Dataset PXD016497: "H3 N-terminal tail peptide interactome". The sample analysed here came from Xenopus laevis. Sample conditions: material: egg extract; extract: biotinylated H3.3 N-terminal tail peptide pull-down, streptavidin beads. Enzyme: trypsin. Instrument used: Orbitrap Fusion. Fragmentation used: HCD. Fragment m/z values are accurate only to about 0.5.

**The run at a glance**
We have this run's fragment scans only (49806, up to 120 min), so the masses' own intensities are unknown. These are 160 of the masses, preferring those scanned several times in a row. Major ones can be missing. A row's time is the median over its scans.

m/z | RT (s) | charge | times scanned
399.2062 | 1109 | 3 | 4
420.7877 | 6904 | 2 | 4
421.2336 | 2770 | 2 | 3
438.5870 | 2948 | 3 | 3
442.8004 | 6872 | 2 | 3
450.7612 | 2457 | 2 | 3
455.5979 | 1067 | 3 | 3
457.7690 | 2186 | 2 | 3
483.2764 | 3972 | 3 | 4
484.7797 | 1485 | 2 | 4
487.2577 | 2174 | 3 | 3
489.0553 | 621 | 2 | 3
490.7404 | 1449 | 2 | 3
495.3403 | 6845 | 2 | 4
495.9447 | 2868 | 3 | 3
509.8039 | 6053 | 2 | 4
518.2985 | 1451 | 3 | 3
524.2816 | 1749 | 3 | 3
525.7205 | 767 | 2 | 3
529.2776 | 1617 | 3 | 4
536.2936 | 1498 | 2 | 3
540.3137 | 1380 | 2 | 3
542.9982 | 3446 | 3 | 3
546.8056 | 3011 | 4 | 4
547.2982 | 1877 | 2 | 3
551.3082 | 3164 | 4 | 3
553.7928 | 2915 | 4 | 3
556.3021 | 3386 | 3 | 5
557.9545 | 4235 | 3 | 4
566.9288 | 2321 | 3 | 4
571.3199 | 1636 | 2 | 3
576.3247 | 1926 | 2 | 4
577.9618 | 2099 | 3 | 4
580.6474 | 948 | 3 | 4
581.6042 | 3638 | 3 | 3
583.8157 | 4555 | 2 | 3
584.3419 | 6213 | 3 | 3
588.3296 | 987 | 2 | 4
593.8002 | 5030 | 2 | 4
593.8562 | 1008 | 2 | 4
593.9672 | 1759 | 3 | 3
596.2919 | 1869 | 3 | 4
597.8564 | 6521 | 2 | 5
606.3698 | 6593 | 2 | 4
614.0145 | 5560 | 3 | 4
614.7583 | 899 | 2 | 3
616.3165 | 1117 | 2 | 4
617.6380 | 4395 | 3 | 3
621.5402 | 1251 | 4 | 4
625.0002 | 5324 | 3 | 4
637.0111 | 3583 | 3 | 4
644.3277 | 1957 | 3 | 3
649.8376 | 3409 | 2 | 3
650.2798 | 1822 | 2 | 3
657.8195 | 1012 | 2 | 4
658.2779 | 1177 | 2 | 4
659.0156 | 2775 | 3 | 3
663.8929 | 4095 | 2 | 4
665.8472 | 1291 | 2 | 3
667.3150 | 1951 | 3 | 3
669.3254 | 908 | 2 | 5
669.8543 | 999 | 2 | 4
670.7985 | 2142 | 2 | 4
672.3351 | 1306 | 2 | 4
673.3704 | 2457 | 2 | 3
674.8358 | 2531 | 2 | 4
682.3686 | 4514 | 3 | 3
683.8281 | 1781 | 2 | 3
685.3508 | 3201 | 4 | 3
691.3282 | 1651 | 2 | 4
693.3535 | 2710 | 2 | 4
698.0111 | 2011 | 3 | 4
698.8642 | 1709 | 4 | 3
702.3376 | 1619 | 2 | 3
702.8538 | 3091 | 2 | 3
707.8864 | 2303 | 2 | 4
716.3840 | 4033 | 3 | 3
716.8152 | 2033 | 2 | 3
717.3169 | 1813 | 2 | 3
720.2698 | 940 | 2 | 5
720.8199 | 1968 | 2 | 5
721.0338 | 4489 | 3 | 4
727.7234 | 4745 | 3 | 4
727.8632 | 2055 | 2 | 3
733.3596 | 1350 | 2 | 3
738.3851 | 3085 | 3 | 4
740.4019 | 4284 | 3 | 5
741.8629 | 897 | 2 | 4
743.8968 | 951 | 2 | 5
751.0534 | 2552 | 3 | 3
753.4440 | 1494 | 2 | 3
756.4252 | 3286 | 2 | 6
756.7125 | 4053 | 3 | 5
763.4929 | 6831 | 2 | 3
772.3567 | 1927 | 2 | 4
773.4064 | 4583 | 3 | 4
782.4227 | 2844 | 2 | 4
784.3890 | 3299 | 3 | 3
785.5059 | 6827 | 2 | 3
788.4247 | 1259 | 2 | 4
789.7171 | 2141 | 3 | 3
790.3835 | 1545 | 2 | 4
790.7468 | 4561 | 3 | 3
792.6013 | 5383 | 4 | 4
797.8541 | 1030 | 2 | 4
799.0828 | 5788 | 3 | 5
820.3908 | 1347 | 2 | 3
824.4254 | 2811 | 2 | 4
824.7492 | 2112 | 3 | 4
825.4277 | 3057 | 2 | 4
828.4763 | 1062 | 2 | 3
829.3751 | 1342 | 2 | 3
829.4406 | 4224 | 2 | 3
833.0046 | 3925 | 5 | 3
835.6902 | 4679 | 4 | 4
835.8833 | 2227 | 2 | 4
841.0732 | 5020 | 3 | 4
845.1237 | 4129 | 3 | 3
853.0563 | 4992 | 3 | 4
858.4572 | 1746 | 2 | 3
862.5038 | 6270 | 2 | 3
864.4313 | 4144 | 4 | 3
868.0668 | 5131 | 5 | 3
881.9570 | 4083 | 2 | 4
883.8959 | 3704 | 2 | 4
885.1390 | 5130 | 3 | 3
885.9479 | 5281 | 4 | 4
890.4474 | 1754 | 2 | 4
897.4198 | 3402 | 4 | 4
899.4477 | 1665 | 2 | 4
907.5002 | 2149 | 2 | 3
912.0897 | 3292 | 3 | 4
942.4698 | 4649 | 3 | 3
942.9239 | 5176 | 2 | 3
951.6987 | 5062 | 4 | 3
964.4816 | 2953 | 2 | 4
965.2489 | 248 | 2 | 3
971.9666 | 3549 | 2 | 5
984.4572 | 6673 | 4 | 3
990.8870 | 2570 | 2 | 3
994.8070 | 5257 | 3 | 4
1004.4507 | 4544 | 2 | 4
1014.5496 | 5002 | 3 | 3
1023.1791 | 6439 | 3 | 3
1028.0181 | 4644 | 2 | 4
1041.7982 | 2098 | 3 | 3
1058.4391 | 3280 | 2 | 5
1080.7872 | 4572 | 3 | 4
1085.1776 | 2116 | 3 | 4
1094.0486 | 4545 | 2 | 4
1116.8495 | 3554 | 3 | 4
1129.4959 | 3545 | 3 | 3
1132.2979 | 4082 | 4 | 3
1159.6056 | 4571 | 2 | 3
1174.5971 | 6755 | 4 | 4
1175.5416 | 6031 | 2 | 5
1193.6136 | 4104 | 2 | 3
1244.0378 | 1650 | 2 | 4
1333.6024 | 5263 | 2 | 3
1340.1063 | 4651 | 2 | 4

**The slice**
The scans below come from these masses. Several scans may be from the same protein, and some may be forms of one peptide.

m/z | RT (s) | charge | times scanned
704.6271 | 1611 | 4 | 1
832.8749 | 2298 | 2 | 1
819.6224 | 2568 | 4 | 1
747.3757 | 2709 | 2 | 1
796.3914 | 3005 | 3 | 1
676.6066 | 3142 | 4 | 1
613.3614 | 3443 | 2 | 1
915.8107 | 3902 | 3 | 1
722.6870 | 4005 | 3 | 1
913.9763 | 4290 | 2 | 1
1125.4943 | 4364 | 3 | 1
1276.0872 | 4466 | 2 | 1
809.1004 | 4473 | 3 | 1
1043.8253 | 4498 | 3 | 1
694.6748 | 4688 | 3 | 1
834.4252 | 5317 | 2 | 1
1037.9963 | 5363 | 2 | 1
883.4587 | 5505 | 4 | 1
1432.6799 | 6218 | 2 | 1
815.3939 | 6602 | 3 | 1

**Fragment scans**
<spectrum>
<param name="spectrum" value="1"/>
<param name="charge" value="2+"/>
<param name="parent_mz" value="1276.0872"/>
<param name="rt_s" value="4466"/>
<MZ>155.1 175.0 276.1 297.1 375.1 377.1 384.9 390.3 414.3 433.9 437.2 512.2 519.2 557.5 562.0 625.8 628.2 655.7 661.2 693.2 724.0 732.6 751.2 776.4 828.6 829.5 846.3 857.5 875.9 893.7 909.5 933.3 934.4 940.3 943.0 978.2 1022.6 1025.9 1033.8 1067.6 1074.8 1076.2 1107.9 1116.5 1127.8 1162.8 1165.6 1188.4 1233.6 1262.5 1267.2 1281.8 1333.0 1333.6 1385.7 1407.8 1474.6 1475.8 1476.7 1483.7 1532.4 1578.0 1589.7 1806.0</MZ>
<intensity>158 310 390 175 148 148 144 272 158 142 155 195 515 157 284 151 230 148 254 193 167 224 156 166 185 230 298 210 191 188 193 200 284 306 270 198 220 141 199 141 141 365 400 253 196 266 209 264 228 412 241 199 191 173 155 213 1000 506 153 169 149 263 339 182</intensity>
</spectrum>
Ranking:
1) FQNEIGSSVDPDTDLSANVNSWR [confident]
Source protein: TRAF-type zinc finger domain-containing protein 1 (trafd1.L, A0A1L8I1A6)
Peak identities: 175.0 is y1 | 276.1 is b2 | 390.3 is b3 | 519.2 is b4 | 562.0 is y4 | 661.2 is y5 | 776.4 is b7 | 846.3 is y7 or b8-NH3 | 933.3 is y8 | 934.4 is a9 | 1262.5 is y11 | 1267.2 is precursor-H2O 2+ | 1474.6 is y13 | 1475.8 is y13 M+1 | 1589.7 is y14

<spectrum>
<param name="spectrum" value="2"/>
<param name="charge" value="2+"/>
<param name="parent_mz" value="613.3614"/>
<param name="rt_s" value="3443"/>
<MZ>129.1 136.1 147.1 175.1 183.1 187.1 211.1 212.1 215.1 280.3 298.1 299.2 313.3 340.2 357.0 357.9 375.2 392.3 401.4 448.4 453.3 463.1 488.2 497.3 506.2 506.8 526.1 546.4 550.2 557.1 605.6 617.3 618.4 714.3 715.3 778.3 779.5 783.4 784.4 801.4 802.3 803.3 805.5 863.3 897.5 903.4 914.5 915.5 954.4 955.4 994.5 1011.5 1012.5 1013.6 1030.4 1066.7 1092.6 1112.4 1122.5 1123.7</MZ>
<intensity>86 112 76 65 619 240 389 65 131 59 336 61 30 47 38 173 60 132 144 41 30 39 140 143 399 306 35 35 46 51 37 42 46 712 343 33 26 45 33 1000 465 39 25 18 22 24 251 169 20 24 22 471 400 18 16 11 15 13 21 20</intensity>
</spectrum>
Ranking:
1) LTPLSPEIISR [confident]
Source protein: a variant or close relative of protein-synthesizing GTPase (eif2s3.S, Q7ZY57)
Peak identities: 175.1 is y1 | 187.1 is a2 | 215.1 is b2 | 357.9 is y6 2+ | 375.2 is y3 | 392.3 is y7-H2O 2+ | 401.4 is y7 2+ | 488.2 is y4 | 497.3 is y9-H2O 2+ | 506.2 is y9 2+ | 617.3 is y5 | 714.3 is y6 | 715.3 is y6 M+1 | 783.4 is y7-H2O | 801.4 is y7 | 802.3 is y7 M+1 | 897.5 is y8-NH3 | 914.5 is y8 | 915.5 is y8 M+1 | 994.5 is y9-NH3 | 1011.5 is y9

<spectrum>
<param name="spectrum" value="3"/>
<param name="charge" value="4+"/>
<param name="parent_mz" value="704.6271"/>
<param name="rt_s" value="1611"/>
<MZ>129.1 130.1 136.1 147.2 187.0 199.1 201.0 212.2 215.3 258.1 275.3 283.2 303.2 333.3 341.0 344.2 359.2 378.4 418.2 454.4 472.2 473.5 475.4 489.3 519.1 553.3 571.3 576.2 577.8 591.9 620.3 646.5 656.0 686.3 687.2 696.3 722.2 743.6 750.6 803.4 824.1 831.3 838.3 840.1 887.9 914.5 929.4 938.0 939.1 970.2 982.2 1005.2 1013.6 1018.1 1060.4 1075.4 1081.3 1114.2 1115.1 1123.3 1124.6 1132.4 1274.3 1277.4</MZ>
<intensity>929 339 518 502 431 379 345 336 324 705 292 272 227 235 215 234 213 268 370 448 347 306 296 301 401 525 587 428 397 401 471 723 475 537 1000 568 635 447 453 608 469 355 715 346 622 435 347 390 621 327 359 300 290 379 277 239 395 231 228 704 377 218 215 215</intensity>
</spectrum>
Ranking:
1) ITSAVVPNASTVAQNSSVNKEQDSLKK [confident]
Source protein: C2H2-type domain-containing protein (XELAEV_18028568mg, A0A974HHA0)
Peak identities: 129.1 is y1-H2O | 147.2 is y1 | 215.3 is b2 | 275.3 is y2 | 472.2 is b5 | 475.4 is y4 | 571.3 is b6 | 803.4 is y14 2+ | 838.3 is y15 2+ | 887.9 is y16 2+ | 982.2 is y18 2+ | 1013.6 is a11 | 1123.3 is y21 2+

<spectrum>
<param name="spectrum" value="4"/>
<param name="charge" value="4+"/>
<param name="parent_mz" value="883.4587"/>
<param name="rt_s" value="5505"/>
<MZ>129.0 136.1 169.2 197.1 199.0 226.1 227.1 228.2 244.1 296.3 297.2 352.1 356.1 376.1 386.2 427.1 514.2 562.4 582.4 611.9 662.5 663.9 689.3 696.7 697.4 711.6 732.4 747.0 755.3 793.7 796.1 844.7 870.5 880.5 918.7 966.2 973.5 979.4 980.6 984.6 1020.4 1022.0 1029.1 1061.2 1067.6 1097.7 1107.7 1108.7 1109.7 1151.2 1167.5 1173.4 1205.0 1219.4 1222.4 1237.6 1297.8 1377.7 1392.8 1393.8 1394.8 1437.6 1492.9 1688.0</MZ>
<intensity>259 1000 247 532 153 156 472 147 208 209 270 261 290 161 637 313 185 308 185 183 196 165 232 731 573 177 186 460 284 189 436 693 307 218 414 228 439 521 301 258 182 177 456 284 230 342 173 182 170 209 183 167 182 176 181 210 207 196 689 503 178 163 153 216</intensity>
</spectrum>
Ranking:
1) MGYPEEAPYDAIHVGAAAPVVPQALIDQLKPGGR [fairly confident]
Source protein: Protein-L-isoaspartate O-methyltransferase (XELAEV_18027049mg, A0A974HJA7)
Peak identities: 136.1 is Imm-Y | 352.1 is b3 | 386.2 is y4 | 514.2 is y5 | 697.4 is y13 2+ | 732.4 is y22 3+ | 755.3 is y7 | 793.7 is y24 3+ | 796.1 is y15 2+ | 844.7 is y16 2+ | 870.5 is y8 | 880.5 is y17 2+ or y26-H2O 3+ | 918.7 is y27 3+ | 979.4 is y20 2+ | 1020.4 is b9-H2O or b20 2+ | 1029.1 is y21 2+ | 1061.2 is b21-H2O 2+ | 1097.7 is y22 2+ | 1377.7 is y27 2+ | 1392.8 is y13 | 1393.8 is y13 M+1 | 1688.0 is y16

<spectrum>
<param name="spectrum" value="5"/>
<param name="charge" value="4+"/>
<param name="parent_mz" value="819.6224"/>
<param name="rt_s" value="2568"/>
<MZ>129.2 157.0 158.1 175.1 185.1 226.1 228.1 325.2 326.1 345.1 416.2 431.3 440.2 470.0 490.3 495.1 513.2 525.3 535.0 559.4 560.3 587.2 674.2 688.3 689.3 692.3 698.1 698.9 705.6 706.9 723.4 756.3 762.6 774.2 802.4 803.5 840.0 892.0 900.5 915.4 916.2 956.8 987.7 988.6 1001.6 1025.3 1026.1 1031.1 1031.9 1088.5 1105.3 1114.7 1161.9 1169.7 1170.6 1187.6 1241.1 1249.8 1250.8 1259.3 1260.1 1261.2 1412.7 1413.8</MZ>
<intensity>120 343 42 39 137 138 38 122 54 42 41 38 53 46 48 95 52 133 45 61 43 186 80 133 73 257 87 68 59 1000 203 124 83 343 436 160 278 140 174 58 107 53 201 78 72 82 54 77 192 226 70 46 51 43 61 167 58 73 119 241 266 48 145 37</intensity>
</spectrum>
Ranking: no reliable match

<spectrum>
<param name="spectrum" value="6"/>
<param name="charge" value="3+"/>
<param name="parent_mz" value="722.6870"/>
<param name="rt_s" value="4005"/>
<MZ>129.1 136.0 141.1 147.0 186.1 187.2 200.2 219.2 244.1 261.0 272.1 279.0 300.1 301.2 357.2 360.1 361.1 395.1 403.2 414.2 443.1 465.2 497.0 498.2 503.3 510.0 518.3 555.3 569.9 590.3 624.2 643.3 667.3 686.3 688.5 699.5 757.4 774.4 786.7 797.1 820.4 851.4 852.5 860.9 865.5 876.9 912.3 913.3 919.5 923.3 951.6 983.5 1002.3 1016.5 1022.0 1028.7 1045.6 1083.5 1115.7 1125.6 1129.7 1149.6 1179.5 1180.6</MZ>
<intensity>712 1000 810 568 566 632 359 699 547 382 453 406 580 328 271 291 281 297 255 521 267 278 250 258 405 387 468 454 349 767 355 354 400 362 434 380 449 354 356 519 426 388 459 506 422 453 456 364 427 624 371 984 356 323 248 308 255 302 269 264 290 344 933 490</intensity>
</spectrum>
Ranking:
1) LWNLESDEPVADIEGHSVR [confident]
Source protein: Pre-mRNA processing factor 4 L homeolog isoform X1 (prpf4.L, A0A1L8F5Q2)
Peak identities: 272.1 is a2 | 300.1 is b2 | 414.2 is b3 | 498.2 is y4 | 555.3 is y5 | 590.3 is y11 2+ | 820.4 is y15 2+ | 876.9 is y16 2+ | 912.3 is y8 | 983.5 is y9 | 1179.5 is y11 | 1180.6 is y11 M+1

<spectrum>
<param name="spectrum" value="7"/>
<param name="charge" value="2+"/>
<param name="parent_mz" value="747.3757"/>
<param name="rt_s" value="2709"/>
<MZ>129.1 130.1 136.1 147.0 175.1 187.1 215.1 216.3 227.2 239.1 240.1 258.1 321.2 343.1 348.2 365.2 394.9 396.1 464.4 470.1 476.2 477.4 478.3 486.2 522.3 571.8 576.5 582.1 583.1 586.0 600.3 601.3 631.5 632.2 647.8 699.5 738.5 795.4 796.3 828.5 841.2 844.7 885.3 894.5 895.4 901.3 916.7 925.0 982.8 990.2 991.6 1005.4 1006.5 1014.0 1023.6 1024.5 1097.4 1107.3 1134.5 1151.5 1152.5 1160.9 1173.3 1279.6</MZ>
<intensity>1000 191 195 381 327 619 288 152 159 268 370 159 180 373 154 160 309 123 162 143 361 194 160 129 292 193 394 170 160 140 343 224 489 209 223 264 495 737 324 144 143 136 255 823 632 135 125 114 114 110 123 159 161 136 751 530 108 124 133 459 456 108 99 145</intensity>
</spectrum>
Ranking:
1) DVQKEVGFDAVMR [confident]
Source protein: MGC80413 protein (sec24c.S, Q641I5)
Peak identities: 175.1 is y1 | 187.1 is a2 | 215.1 is b2 | 343.1 is b3 | 476.2 is y4 | 576.5 is y10 2+ | 600.3 is b5 | 699.5 is b6 | 795.4 is y7 | 796.3 is y7 M+1 | 885.3 is b8-H2O | 894.5 is y8 | 1005.4 is y9-H2O | 1006.5 is y9-NH3 | 1023.6 is y9 | 1024.5 is y9 M+1 | 1134.5 is y10-NH3 | 1151.5 is y10 | 1279.6 is y11

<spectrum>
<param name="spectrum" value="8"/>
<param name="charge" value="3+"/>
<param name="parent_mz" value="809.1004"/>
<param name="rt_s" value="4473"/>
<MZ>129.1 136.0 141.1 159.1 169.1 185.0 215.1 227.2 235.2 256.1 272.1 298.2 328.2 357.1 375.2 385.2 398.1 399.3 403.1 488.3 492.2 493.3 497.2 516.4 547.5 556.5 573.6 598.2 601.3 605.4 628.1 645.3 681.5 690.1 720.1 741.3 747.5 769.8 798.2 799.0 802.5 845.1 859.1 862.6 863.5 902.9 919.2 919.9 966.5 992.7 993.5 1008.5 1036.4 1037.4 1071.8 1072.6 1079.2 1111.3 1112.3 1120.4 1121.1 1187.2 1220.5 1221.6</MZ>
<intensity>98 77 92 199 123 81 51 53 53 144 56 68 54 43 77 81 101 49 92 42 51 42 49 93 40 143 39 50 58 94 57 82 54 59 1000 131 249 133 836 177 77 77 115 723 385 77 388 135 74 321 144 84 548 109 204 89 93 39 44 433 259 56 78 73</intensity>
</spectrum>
Ranking:
1) SVPASFLEGVPTEQPYVPRVPR [confident]
Source protein: TRAF-type zinc finger domain-containing protein 1 (trafd1.L, A0A1L8I1A6)
Peak identities: 136.0 is Imm-Y | 159.1 is a2 | 169.1 is b2-H2O | 256.1 is a3 | 272.1 is y2 | 556.5 is y9 2+ | 720.1 is y12 2+ | 747.5 is y20 3+ | 769.8 is y13 2+ | 798.2 is y14 2+ | 862.6 is y15 2+ | 919.2 is y16 2+ | 966.5 is y8-NH3 | 992.7 is y17 2+ | 1036.4 is y18 2+ | 1071.8 is y19 2+ | 1111.3 is y20-H2O 2+ | 1120.4 is y20 2+

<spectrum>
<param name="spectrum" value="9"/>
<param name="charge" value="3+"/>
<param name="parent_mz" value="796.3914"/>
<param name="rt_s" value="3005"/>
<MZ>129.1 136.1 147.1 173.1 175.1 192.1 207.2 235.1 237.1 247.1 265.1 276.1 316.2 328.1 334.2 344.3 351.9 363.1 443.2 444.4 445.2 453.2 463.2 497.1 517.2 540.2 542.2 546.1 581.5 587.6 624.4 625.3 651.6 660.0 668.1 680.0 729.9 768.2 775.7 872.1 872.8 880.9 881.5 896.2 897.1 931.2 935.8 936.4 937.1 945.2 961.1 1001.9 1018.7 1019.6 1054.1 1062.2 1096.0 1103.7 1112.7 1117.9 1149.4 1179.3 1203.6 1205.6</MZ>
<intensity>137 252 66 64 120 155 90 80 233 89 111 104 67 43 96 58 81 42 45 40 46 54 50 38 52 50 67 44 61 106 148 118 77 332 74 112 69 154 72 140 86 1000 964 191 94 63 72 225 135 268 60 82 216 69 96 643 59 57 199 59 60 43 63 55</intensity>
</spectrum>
Ranking:
1) YTSFQPETDKEQFLNDLRR [confident]
Source protein: MGC80413 protein (sec24c.S, Q641I5)
Peak identities: 136.1 is Imm-Y | 175.1 is y1 | 237.1 is a2 | 247.1 is b2-H2O | 265.1 is b2 | 334.2 is b3-H2O | 351.9 is b3 | 660.0 is y10 2+ | 768.2 is y12 2+ | 872.1 is y14-H2O 2+ | 880.9 is y14 2+ | 945.2 is y15 2+ | 1018.7 is y16 2+ | 1062.2 is y17 2+ | 1103.7 is y18-H2O 2+ | 1112.7 is y18 2+

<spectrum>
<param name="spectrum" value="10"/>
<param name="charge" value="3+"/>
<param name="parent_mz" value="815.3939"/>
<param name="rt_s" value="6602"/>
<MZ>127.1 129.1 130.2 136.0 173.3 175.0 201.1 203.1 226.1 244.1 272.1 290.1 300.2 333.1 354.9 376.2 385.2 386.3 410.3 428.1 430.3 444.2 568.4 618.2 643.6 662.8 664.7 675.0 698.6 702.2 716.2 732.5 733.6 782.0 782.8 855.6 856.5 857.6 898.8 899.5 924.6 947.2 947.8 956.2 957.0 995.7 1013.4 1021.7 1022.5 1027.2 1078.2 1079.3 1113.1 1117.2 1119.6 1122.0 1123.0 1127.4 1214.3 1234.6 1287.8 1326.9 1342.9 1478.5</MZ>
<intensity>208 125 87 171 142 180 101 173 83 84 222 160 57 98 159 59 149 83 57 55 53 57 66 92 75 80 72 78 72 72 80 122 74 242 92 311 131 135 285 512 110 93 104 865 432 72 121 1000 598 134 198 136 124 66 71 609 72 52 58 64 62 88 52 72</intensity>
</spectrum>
Ranking:
1) AMSIMNSFVNDVFERIAGEASR [confident]
Source protein: Histone H4 (XELAEV_18028549mg, A0A974CQL4)
Peak identities: 175.0 is y1 | 203.1 is b2 | 244.1 is y2-H2O | 272.1 is b3-H2O | 290.1 is b3 | 333.1 is y3 | 385.2 is b4-H2O | 430.3 is y8 2+ | 444.2 is y4-H2O | 568.4 is y10 2+ | 618.2 is y11 2+ | 732.5 is y13 2+ | 782.0 is y14 2+ | 855.6 is y15 2+ | 898.8 is y16 2+ | 947.2 is y17-H2O 2+ | 956.2 is y17 2+ | 1021.7 is y18 2+ | 1078.2 is y19 2+ | 1122.0 is y20 2+ | 1234.6 is y11

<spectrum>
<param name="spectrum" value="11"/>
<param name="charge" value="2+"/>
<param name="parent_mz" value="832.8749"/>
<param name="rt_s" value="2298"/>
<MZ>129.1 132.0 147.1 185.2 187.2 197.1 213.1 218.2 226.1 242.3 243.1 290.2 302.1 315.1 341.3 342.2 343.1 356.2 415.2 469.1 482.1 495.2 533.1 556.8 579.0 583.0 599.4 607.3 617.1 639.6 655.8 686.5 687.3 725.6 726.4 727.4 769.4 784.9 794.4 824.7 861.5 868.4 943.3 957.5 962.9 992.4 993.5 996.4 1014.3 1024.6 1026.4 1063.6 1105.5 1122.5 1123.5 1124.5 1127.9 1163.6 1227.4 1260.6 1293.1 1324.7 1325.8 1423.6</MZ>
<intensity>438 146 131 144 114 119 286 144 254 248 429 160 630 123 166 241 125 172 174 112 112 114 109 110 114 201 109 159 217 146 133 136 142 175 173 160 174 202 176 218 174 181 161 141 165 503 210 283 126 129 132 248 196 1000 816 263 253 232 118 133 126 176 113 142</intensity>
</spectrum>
Ranking:
1) SDVLQPGTEMTTDDR [fairly confident]
Source protein: MGC80413 protein (sec24c.S, Q641I5)
Peak identities: 185.2 is b2-H2O | 290.2 is y2 | 302.1 is b3 | 415.2 is b4 | 607.3 is y5 | 1105.5 is y10-NH3 | 1122.5 is y10 | 1123.5 is y10 M+1 | 1260.6 is b12

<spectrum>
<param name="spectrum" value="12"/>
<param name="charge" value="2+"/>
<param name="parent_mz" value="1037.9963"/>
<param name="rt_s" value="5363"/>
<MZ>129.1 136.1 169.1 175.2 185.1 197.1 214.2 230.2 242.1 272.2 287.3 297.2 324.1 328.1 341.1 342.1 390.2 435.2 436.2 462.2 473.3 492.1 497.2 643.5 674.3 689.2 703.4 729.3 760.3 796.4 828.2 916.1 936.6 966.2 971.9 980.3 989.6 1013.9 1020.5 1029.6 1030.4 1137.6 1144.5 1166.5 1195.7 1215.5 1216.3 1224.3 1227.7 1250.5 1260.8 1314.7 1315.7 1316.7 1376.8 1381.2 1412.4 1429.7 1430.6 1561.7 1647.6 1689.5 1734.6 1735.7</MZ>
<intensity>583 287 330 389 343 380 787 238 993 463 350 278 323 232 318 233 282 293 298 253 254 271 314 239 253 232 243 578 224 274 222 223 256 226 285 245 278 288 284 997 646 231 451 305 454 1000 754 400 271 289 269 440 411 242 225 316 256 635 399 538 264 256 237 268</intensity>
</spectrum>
Ranking:
1) QLVSSMDVADSNVFFYPR [confident]
Source protein: a variant or close relative of MGC80413 protein (sec24c.S, Q641I5)
Peak identities: 136.1 is Imm-Y | 175.2 is y1 | 214.2 is a2 | 242.1 is b2 | 272.2 is y2 | 324.1 is b3-NH3 | 341.1 is b3 | 435.2 is y3 | 497.2 is b5-H2O | 729.3 is y5 | 828.2 is y6 | 1144.5 is y9 | 1215.5 is y10 | 1216.3 is y10 M+1 | 1314.7 is y11 | 1315.7 is y11 M+1 | 1429.7 is y12 | 1430.6 is y12 M+1 | 1647.6 is y14 | 1734.6 is y15 | 1735.7 is y15 M+1

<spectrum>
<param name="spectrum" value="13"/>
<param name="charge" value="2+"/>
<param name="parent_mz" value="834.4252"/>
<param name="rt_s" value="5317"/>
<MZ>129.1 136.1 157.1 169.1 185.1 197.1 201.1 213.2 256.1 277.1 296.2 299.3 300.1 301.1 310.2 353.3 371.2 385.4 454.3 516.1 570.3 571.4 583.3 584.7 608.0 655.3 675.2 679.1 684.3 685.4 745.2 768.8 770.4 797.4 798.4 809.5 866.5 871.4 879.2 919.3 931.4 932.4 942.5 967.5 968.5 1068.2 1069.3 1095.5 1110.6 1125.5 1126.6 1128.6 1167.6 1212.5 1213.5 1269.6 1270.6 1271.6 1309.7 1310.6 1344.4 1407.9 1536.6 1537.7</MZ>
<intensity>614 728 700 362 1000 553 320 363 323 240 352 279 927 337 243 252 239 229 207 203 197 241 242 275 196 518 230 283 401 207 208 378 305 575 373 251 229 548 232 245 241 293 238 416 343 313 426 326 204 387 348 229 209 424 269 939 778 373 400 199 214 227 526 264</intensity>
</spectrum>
Ranking:
1) ALDVGSGTGILTACFSR [confident]
Source protein: Protein-L-isoaspartate O-methyltransferase (XELAEV_18027049mg, A0A974HJA7)
Peak identities: 157.1 is a2 | 185.1 is b2 | 300.1 is b3 | 371.2 is a4 | 583.3 is y5 | 684.3 is y6 | 685.4 is y6 M+1 | 797.4 is y7 | 798.4 is y7 M+1 | 871.4 is b10 | 967.5 is y9 | 1125.5 is y11 | 1126.6 is y11 M+1 | 1128.6 is a13 | 1212.5 is y12 | 1213.5 is y12 M+1 | 1269.6 is y13 | 1270.6 is y13 M+1

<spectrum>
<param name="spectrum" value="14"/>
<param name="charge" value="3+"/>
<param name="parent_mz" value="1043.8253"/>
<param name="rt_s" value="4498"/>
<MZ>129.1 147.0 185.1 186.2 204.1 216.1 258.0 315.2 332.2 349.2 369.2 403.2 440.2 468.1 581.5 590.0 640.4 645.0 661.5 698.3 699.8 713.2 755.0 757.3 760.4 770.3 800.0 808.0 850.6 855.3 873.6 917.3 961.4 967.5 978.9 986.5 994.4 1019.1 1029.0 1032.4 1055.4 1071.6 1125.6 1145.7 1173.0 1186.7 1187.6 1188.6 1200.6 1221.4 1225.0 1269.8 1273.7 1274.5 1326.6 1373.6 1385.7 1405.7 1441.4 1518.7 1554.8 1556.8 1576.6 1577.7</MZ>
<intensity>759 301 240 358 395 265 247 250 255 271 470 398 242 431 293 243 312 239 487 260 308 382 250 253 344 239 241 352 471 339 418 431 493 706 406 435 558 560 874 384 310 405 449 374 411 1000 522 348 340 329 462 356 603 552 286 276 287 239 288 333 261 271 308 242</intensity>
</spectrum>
Ranking:
1) SSGHVPDAQDVQGYISSQSPESIVEEAQGK [confident]
Source protein: a variant or close relative of Ankyrin repeat domain-containing protein 17 (LOC108704484, A0A8J1M1Q9)
Peak identities: 129.1 is y1-H2O | 147.0 is y1 or a2 | 185.1 is b4 2+ | 186.2 is y2-H2O | 204.1 is y2 | 315.2 is y3-NH3 | 332.2 is y3 | 369.2 is b4 | 403.2 is y4 | 440.2 is b9 2+ or a5 | 468.1 is b5 | 661.5 is y6 | 760.4 is y7 | 873.6 is y8 | 994.4 is b10 | 1019.1 is y19 2+ | 1186.7 is y11 | 1187.6 is y11 M+1 | 1221.4 is b12 | 1273.7 is y12 | 1274.5 is y12 M+1 | 1554.8 is b15

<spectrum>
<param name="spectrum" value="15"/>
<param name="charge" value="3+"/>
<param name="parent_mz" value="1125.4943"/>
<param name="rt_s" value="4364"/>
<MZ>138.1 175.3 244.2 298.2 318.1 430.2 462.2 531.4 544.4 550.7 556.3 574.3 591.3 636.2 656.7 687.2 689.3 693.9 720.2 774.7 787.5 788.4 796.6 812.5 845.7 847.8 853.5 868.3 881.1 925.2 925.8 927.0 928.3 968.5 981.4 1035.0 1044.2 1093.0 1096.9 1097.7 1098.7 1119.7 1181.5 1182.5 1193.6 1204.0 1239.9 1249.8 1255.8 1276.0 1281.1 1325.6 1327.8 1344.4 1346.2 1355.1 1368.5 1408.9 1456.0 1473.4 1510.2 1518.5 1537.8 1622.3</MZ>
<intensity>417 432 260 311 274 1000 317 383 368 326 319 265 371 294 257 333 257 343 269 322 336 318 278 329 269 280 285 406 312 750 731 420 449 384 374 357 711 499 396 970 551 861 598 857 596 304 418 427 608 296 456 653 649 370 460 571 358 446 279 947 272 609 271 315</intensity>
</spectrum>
Ranking:
1) RTGDQEERQEFINMDEVDAAGFDEEWTR picked at isotope +1 [fairly confident]
Source protein: Myeloid leukemia factor 2 L homeolog isoform X1 (mlf2.L, A0A8J0T9B8)
Peak identities: 175.3 is y1 | 430.2 is b4 | 462.2 is y3 | 550.7 is b9 2+ | 574.3 is y4-NH3 | 591.3 is y4 | 687.2 is b6 | 689.3 is b11 2+ or y12-H2O 2+ | 720.2 is y5 | 853.5 is y21 3+ | 868.3 is b14 2+ | 925.8 is b15 2+ | 1096.9 is b18 2+ | 1181.5 is y10 | 1327.8 is b23 2+ | 1344.4 is y22 2+ | 1408.9 is y23 2+

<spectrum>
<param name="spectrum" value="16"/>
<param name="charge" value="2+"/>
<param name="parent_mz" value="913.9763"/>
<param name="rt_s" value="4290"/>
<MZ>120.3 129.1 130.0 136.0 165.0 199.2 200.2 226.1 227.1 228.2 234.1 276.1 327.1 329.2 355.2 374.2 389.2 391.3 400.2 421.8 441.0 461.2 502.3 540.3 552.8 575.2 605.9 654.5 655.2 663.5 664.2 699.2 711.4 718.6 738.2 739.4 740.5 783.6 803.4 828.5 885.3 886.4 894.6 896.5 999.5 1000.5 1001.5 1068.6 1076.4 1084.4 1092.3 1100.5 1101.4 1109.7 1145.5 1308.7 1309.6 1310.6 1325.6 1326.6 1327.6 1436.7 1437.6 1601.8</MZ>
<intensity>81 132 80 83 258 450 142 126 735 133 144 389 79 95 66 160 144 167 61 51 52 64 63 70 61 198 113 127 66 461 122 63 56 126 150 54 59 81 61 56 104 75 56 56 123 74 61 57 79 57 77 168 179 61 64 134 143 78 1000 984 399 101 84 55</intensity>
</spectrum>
Ranking:
1) ILFQPQTNFYNNLSK [confident]
Source protein: MGC80413 protein (sec24c.S, Q641I5)
Peak identities: 129.1 is y1-H2O | 136.0 is Imm-Y | 199.2 is a2 | 227.1 is b2 | 234.1 is y2 | 329.2 is y3-H2O | 374.2 is b3 | 461.2 is y4 | 502.3 is b4 | 575.2 is y5 | 605.9 is y10-H2O 2+ | 654.5 is y11-H2O 2+ | 663.5 is y11 2+ | 738.2 is y6 | 739.4 is y6 M+1 | 828.5 is b7 | 885.3 is y7 | 886.4 is y7 M+1 | 999.5 is y8 | 1000.5 is y8 M+1 | 1100.5 is y9 | 1325.6 is y11 | 1326.6 is y11 M+1 | 1436.7 is y12-NH3 | 1437.6 is y12-NH3 M+1

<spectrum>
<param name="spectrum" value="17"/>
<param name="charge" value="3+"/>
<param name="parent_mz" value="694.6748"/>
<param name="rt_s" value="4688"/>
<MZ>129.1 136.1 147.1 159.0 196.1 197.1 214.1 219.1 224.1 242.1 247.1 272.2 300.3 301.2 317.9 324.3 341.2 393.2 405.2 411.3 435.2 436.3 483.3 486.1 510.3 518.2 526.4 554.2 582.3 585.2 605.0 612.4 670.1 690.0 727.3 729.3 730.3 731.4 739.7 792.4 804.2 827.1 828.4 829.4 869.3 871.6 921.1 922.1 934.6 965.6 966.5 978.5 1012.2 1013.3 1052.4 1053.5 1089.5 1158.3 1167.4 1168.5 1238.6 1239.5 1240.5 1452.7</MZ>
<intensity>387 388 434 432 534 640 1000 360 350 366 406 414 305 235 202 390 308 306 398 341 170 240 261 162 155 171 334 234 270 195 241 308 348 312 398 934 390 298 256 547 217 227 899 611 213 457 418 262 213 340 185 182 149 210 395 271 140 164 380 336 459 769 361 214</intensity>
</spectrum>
Ranking:
1) QLVSAMDVADSHVFFYPR [confident]
Source protein: MGC80413 protein (sec24c.S, Q641I5)
Peak identities: 136.1 is Imm-Y | 214.1 is a2 | 224.1 is b2-H2O | 242.1 is b2 | 272.2 is y2 | 341.2 is b3 | 435.2 is y3 | 483.3 is y7 2+ | 582.3 is y4 | 727.3 is y12 2+ or b7-H2O | 729.3 is y5 | 730.3 is y5 M+1 | 792.4 is y13 2+ | 828.4 is y6 | 829.4 is y6 M+1 | 871.6 is y15 2+ | 921.1 is y16 2+ | 965.6 is y7 | 966.5 is y7 M+1 | 1052.4 is y8 | 1053.5 is y8 M+1 | 1167.4 is y9 | 1168.5 is y9 M+1 | 1238.6 is y10 | 1452.7 is y12

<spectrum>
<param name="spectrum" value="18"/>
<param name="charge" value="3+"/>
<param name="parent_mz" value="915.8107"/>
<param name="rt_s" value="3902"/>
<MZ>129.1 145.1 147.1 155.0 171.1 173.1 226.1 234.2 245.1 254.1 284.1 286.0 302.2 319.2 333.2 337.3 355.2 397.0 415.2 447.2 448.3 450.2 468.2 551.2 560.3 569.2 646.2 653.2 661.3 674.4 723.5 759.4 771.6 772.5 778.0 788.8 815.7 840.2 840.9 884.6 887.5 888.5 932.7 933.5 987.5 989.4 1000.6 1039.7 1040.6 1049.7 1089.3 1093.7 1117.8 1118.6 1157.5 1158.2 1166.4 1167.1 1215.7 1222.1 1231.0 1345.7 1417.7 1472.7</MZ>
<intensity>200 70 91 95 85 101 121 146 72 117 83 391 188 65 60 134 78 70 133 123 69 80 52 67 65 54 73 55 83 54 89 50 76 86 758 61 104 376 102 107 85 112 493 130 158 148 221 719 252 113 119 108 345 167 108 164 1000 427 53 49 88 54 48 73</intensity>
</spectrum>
Ranking:
1) (+42.01)-AGDEPGVTLGQPHLSRQDLATLNVSK [confident]
Source protein: protein-synthesizing GTPase (eif2s3.S, Q7ZY57)
Peak identities: 129.1 is y1-H2O | 147.1 is y1 | 171.1 is b2 | 234.2 is y2 | 286.0 is b3 | 333.2 is y3 | 397.0 is b4-H2O | 415.2 is b4 | 447.2 is y4 | 551.2 is b6-H2O | 560.3 is y5 | 569.2 is b6 | 661.3 is y6 | 778.0 is y22 3+ | 840.2 is y15 2+ | 884.6 is b17-H2O 2+ | 932.7 is y17 2+ | 989.4 is y18 2+ | 1039.7 is y19 2+ | 1089.3 is y20 2+ | 1093.7 is b21 2+ | 1117.8 is y21 2+ | 1166.4 is y22 2+ | 1231.0 is y23 2+

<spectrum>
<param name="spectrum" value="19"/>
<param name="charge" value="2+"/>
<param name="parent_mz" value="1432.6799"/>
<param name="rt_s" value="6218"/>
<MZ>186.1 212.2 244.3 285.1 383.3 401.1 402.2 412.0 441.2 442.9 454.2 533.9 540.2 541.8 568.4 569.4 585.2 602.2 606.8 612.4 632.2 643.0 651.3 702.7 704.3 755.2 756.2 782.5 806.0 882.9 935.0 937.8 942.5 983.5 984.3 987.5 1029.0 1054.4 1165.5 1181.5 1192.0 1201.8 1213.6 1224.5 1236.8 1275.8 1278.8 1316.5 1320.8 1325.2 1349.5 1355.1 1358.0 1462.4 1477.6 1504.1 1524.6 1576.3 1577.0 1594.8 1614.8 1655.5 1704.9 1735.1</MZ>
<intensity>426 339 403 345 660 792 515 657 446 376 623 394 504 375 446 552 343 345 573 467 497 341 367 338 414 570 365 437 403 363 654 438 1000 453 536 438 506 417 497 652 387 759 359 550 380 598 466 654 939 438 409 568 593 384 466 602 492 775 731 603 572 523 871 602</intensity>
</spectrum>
Ranking: no peptide assigned

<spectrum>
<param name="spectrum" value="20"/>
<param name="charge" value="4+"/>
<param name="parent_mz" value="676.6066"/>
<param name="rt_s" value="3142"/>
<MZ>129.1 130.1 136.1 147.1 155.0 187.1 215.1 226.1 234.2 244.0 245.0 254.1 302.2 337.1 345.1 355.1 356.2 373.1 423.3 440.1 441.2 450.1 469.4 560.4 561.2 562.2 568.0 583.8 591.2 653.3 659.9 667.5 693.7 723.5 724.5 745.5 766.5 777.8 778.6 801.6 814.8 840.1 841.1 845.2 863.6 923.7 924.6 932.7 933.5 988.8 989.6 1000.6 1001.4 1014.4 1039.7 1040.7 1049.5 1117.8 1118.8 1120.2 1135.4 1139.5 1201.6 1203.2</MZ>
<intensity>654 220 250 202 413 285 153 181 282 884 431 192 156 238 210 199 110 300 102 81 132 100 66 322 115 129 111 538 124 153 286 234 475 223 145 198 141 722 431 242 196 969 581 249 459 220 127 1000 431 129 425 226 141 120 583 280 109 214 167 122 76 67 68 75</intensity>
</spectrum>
Relative to scan 18, the neutral mass is about 42.01 Da lighter. Recurring here: scan 18's y1, y2, y15 2+, y17 2+, y19 2+, y21 2+ and y22 3+. Moved by the same mass: that scan's b2 to 129.1, b3 to 244.0, b4 to 373.1.
Ranking:
1) AGDEPGVTLGQPHLSRQDLATLNVSK [fairly confident]
Source protein: protein-synthesizing GTPase (eif2s3.S, Q7ZY57)
Peak identities: 129.1 is b2 | 147.1 is y1 | 226.1 is b3-H2O | 234.2 is y2 | 244.0 is b3 | 345.1 is a4 | 355.1 is b4-H2O | 373.1 is b4 | 423.3 is y8 2+ | 560.4 is y5 or y15 3+ | 659.9 is y18 3+ | 693.7 is y19 3+ | 745.5 is y21 3+ | 777.8 is y22 3+ | 840.1 is y15 2+ | 863.6 is b17-H2O 2+ | 932.7 is y17 2+ | 1039.7 is y19 2+ | 1117.8 is y21 2+ | 1120.2 is b22-H2O 2+

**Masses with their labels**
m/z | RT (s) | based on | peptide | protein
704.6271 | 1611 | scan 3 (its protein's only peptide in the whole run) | ITSAVVPNASTVAQNSSVNKEQDSLKK | C2H2-type domain-containing protein (A0A974HHA0) (rests on one peptide)
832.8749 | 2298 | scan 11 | SDVLQPGTEMTTDDR | sec24c.S
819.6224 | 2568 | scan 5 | unknown | -
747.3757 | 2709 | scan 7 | DVQKEVGFDAVMR | sec24c.S
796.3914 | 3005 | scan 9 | YTSFQPETDKEQFLNDLRR | sec24c.S
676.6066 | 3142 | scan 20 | AGDEPGVTLGQPHLSRQDLATLNVSK | eif2s3.S
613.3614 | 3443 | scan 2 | LTPLSPEIISR | a variant or close relative of eif2s3.S
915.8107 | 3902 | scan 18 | (+42.01)-AGDEPGVTLGQPHLSRQDLATLNVSK | eif2s3.S
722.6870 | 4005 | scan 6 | LWNLESDEPVADIEGHSVR | prpf4.L
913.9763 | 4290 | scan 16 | ILFQPQTNFYNNLSK | sec24c.S
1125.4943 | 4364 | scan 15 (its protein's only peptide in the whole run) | RTGDQEERQEFINMDEVDAAGFDEEWTR picked at isotope +1 | mlf2.L (rests on one peptide)
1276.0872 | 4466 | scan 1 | FQNEIGSSVDPDTDLSANVNSWR | trafd1.L
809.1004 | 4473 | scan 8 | SVPASFLEGVPTEQPYVPRVPR | trafd1.L
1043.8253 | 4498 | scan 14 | SSGHVPDAQDVQGYISSQSPESIVEEAQGK | a variant or close relative of Ankyrin repeat domain-containing protein 17 (A0A8J1M1Q9)
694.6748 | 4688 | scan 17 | QLVSAMDVADSHVFFYPR | sec24c.S
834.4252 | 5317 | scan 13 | ALDVGSGTGILTACFSR | Protein-L-isoaspartate O-methyltransferase (A0A974HJA7)
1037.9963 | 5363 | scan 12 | QLVSSMDVADSNVFFYPR | a variant or close relative of sec24c.S
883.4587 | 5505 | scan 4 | MGYPEEAPYDAIHVGAAAPVVPQALIDQLKPGGR | Protein-L-isoaspartate O-methyltransferase (A0A974HJA7)
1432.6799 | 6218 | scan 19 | unknown | -
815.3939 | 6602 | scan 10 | AMSIMNSFVNDVFERIAGEASR | Histone H4 (A0A974CQL4)

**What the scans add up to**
- Scans 1 and 8: 2 peptides of TRAF-type zinc finger domain-containing protein 1 (trafd1.L, A0A1L8I1A6). These scans cover residues 233-255 and 511-532 of its 606 residues.
- Scans 2, 18 and 20: 2 peptides of protein-synthesizing GTPase (eif2s3.S, Q7ZY57) or of its close relatives.
- Scans 4 and 13: 2 peptides of Protein-L-isoaspartate O-methyltransferase (XELAEV_18027049mg, A0A974HJA7). These scans cover residues 156-172 and 219-252 of its 302 residues.
- Scans 7, 9, 11, 12, 16 and 17: 6 peptides of MGC80413 protein (sec24c.S, Q641I5) or of its close relatives.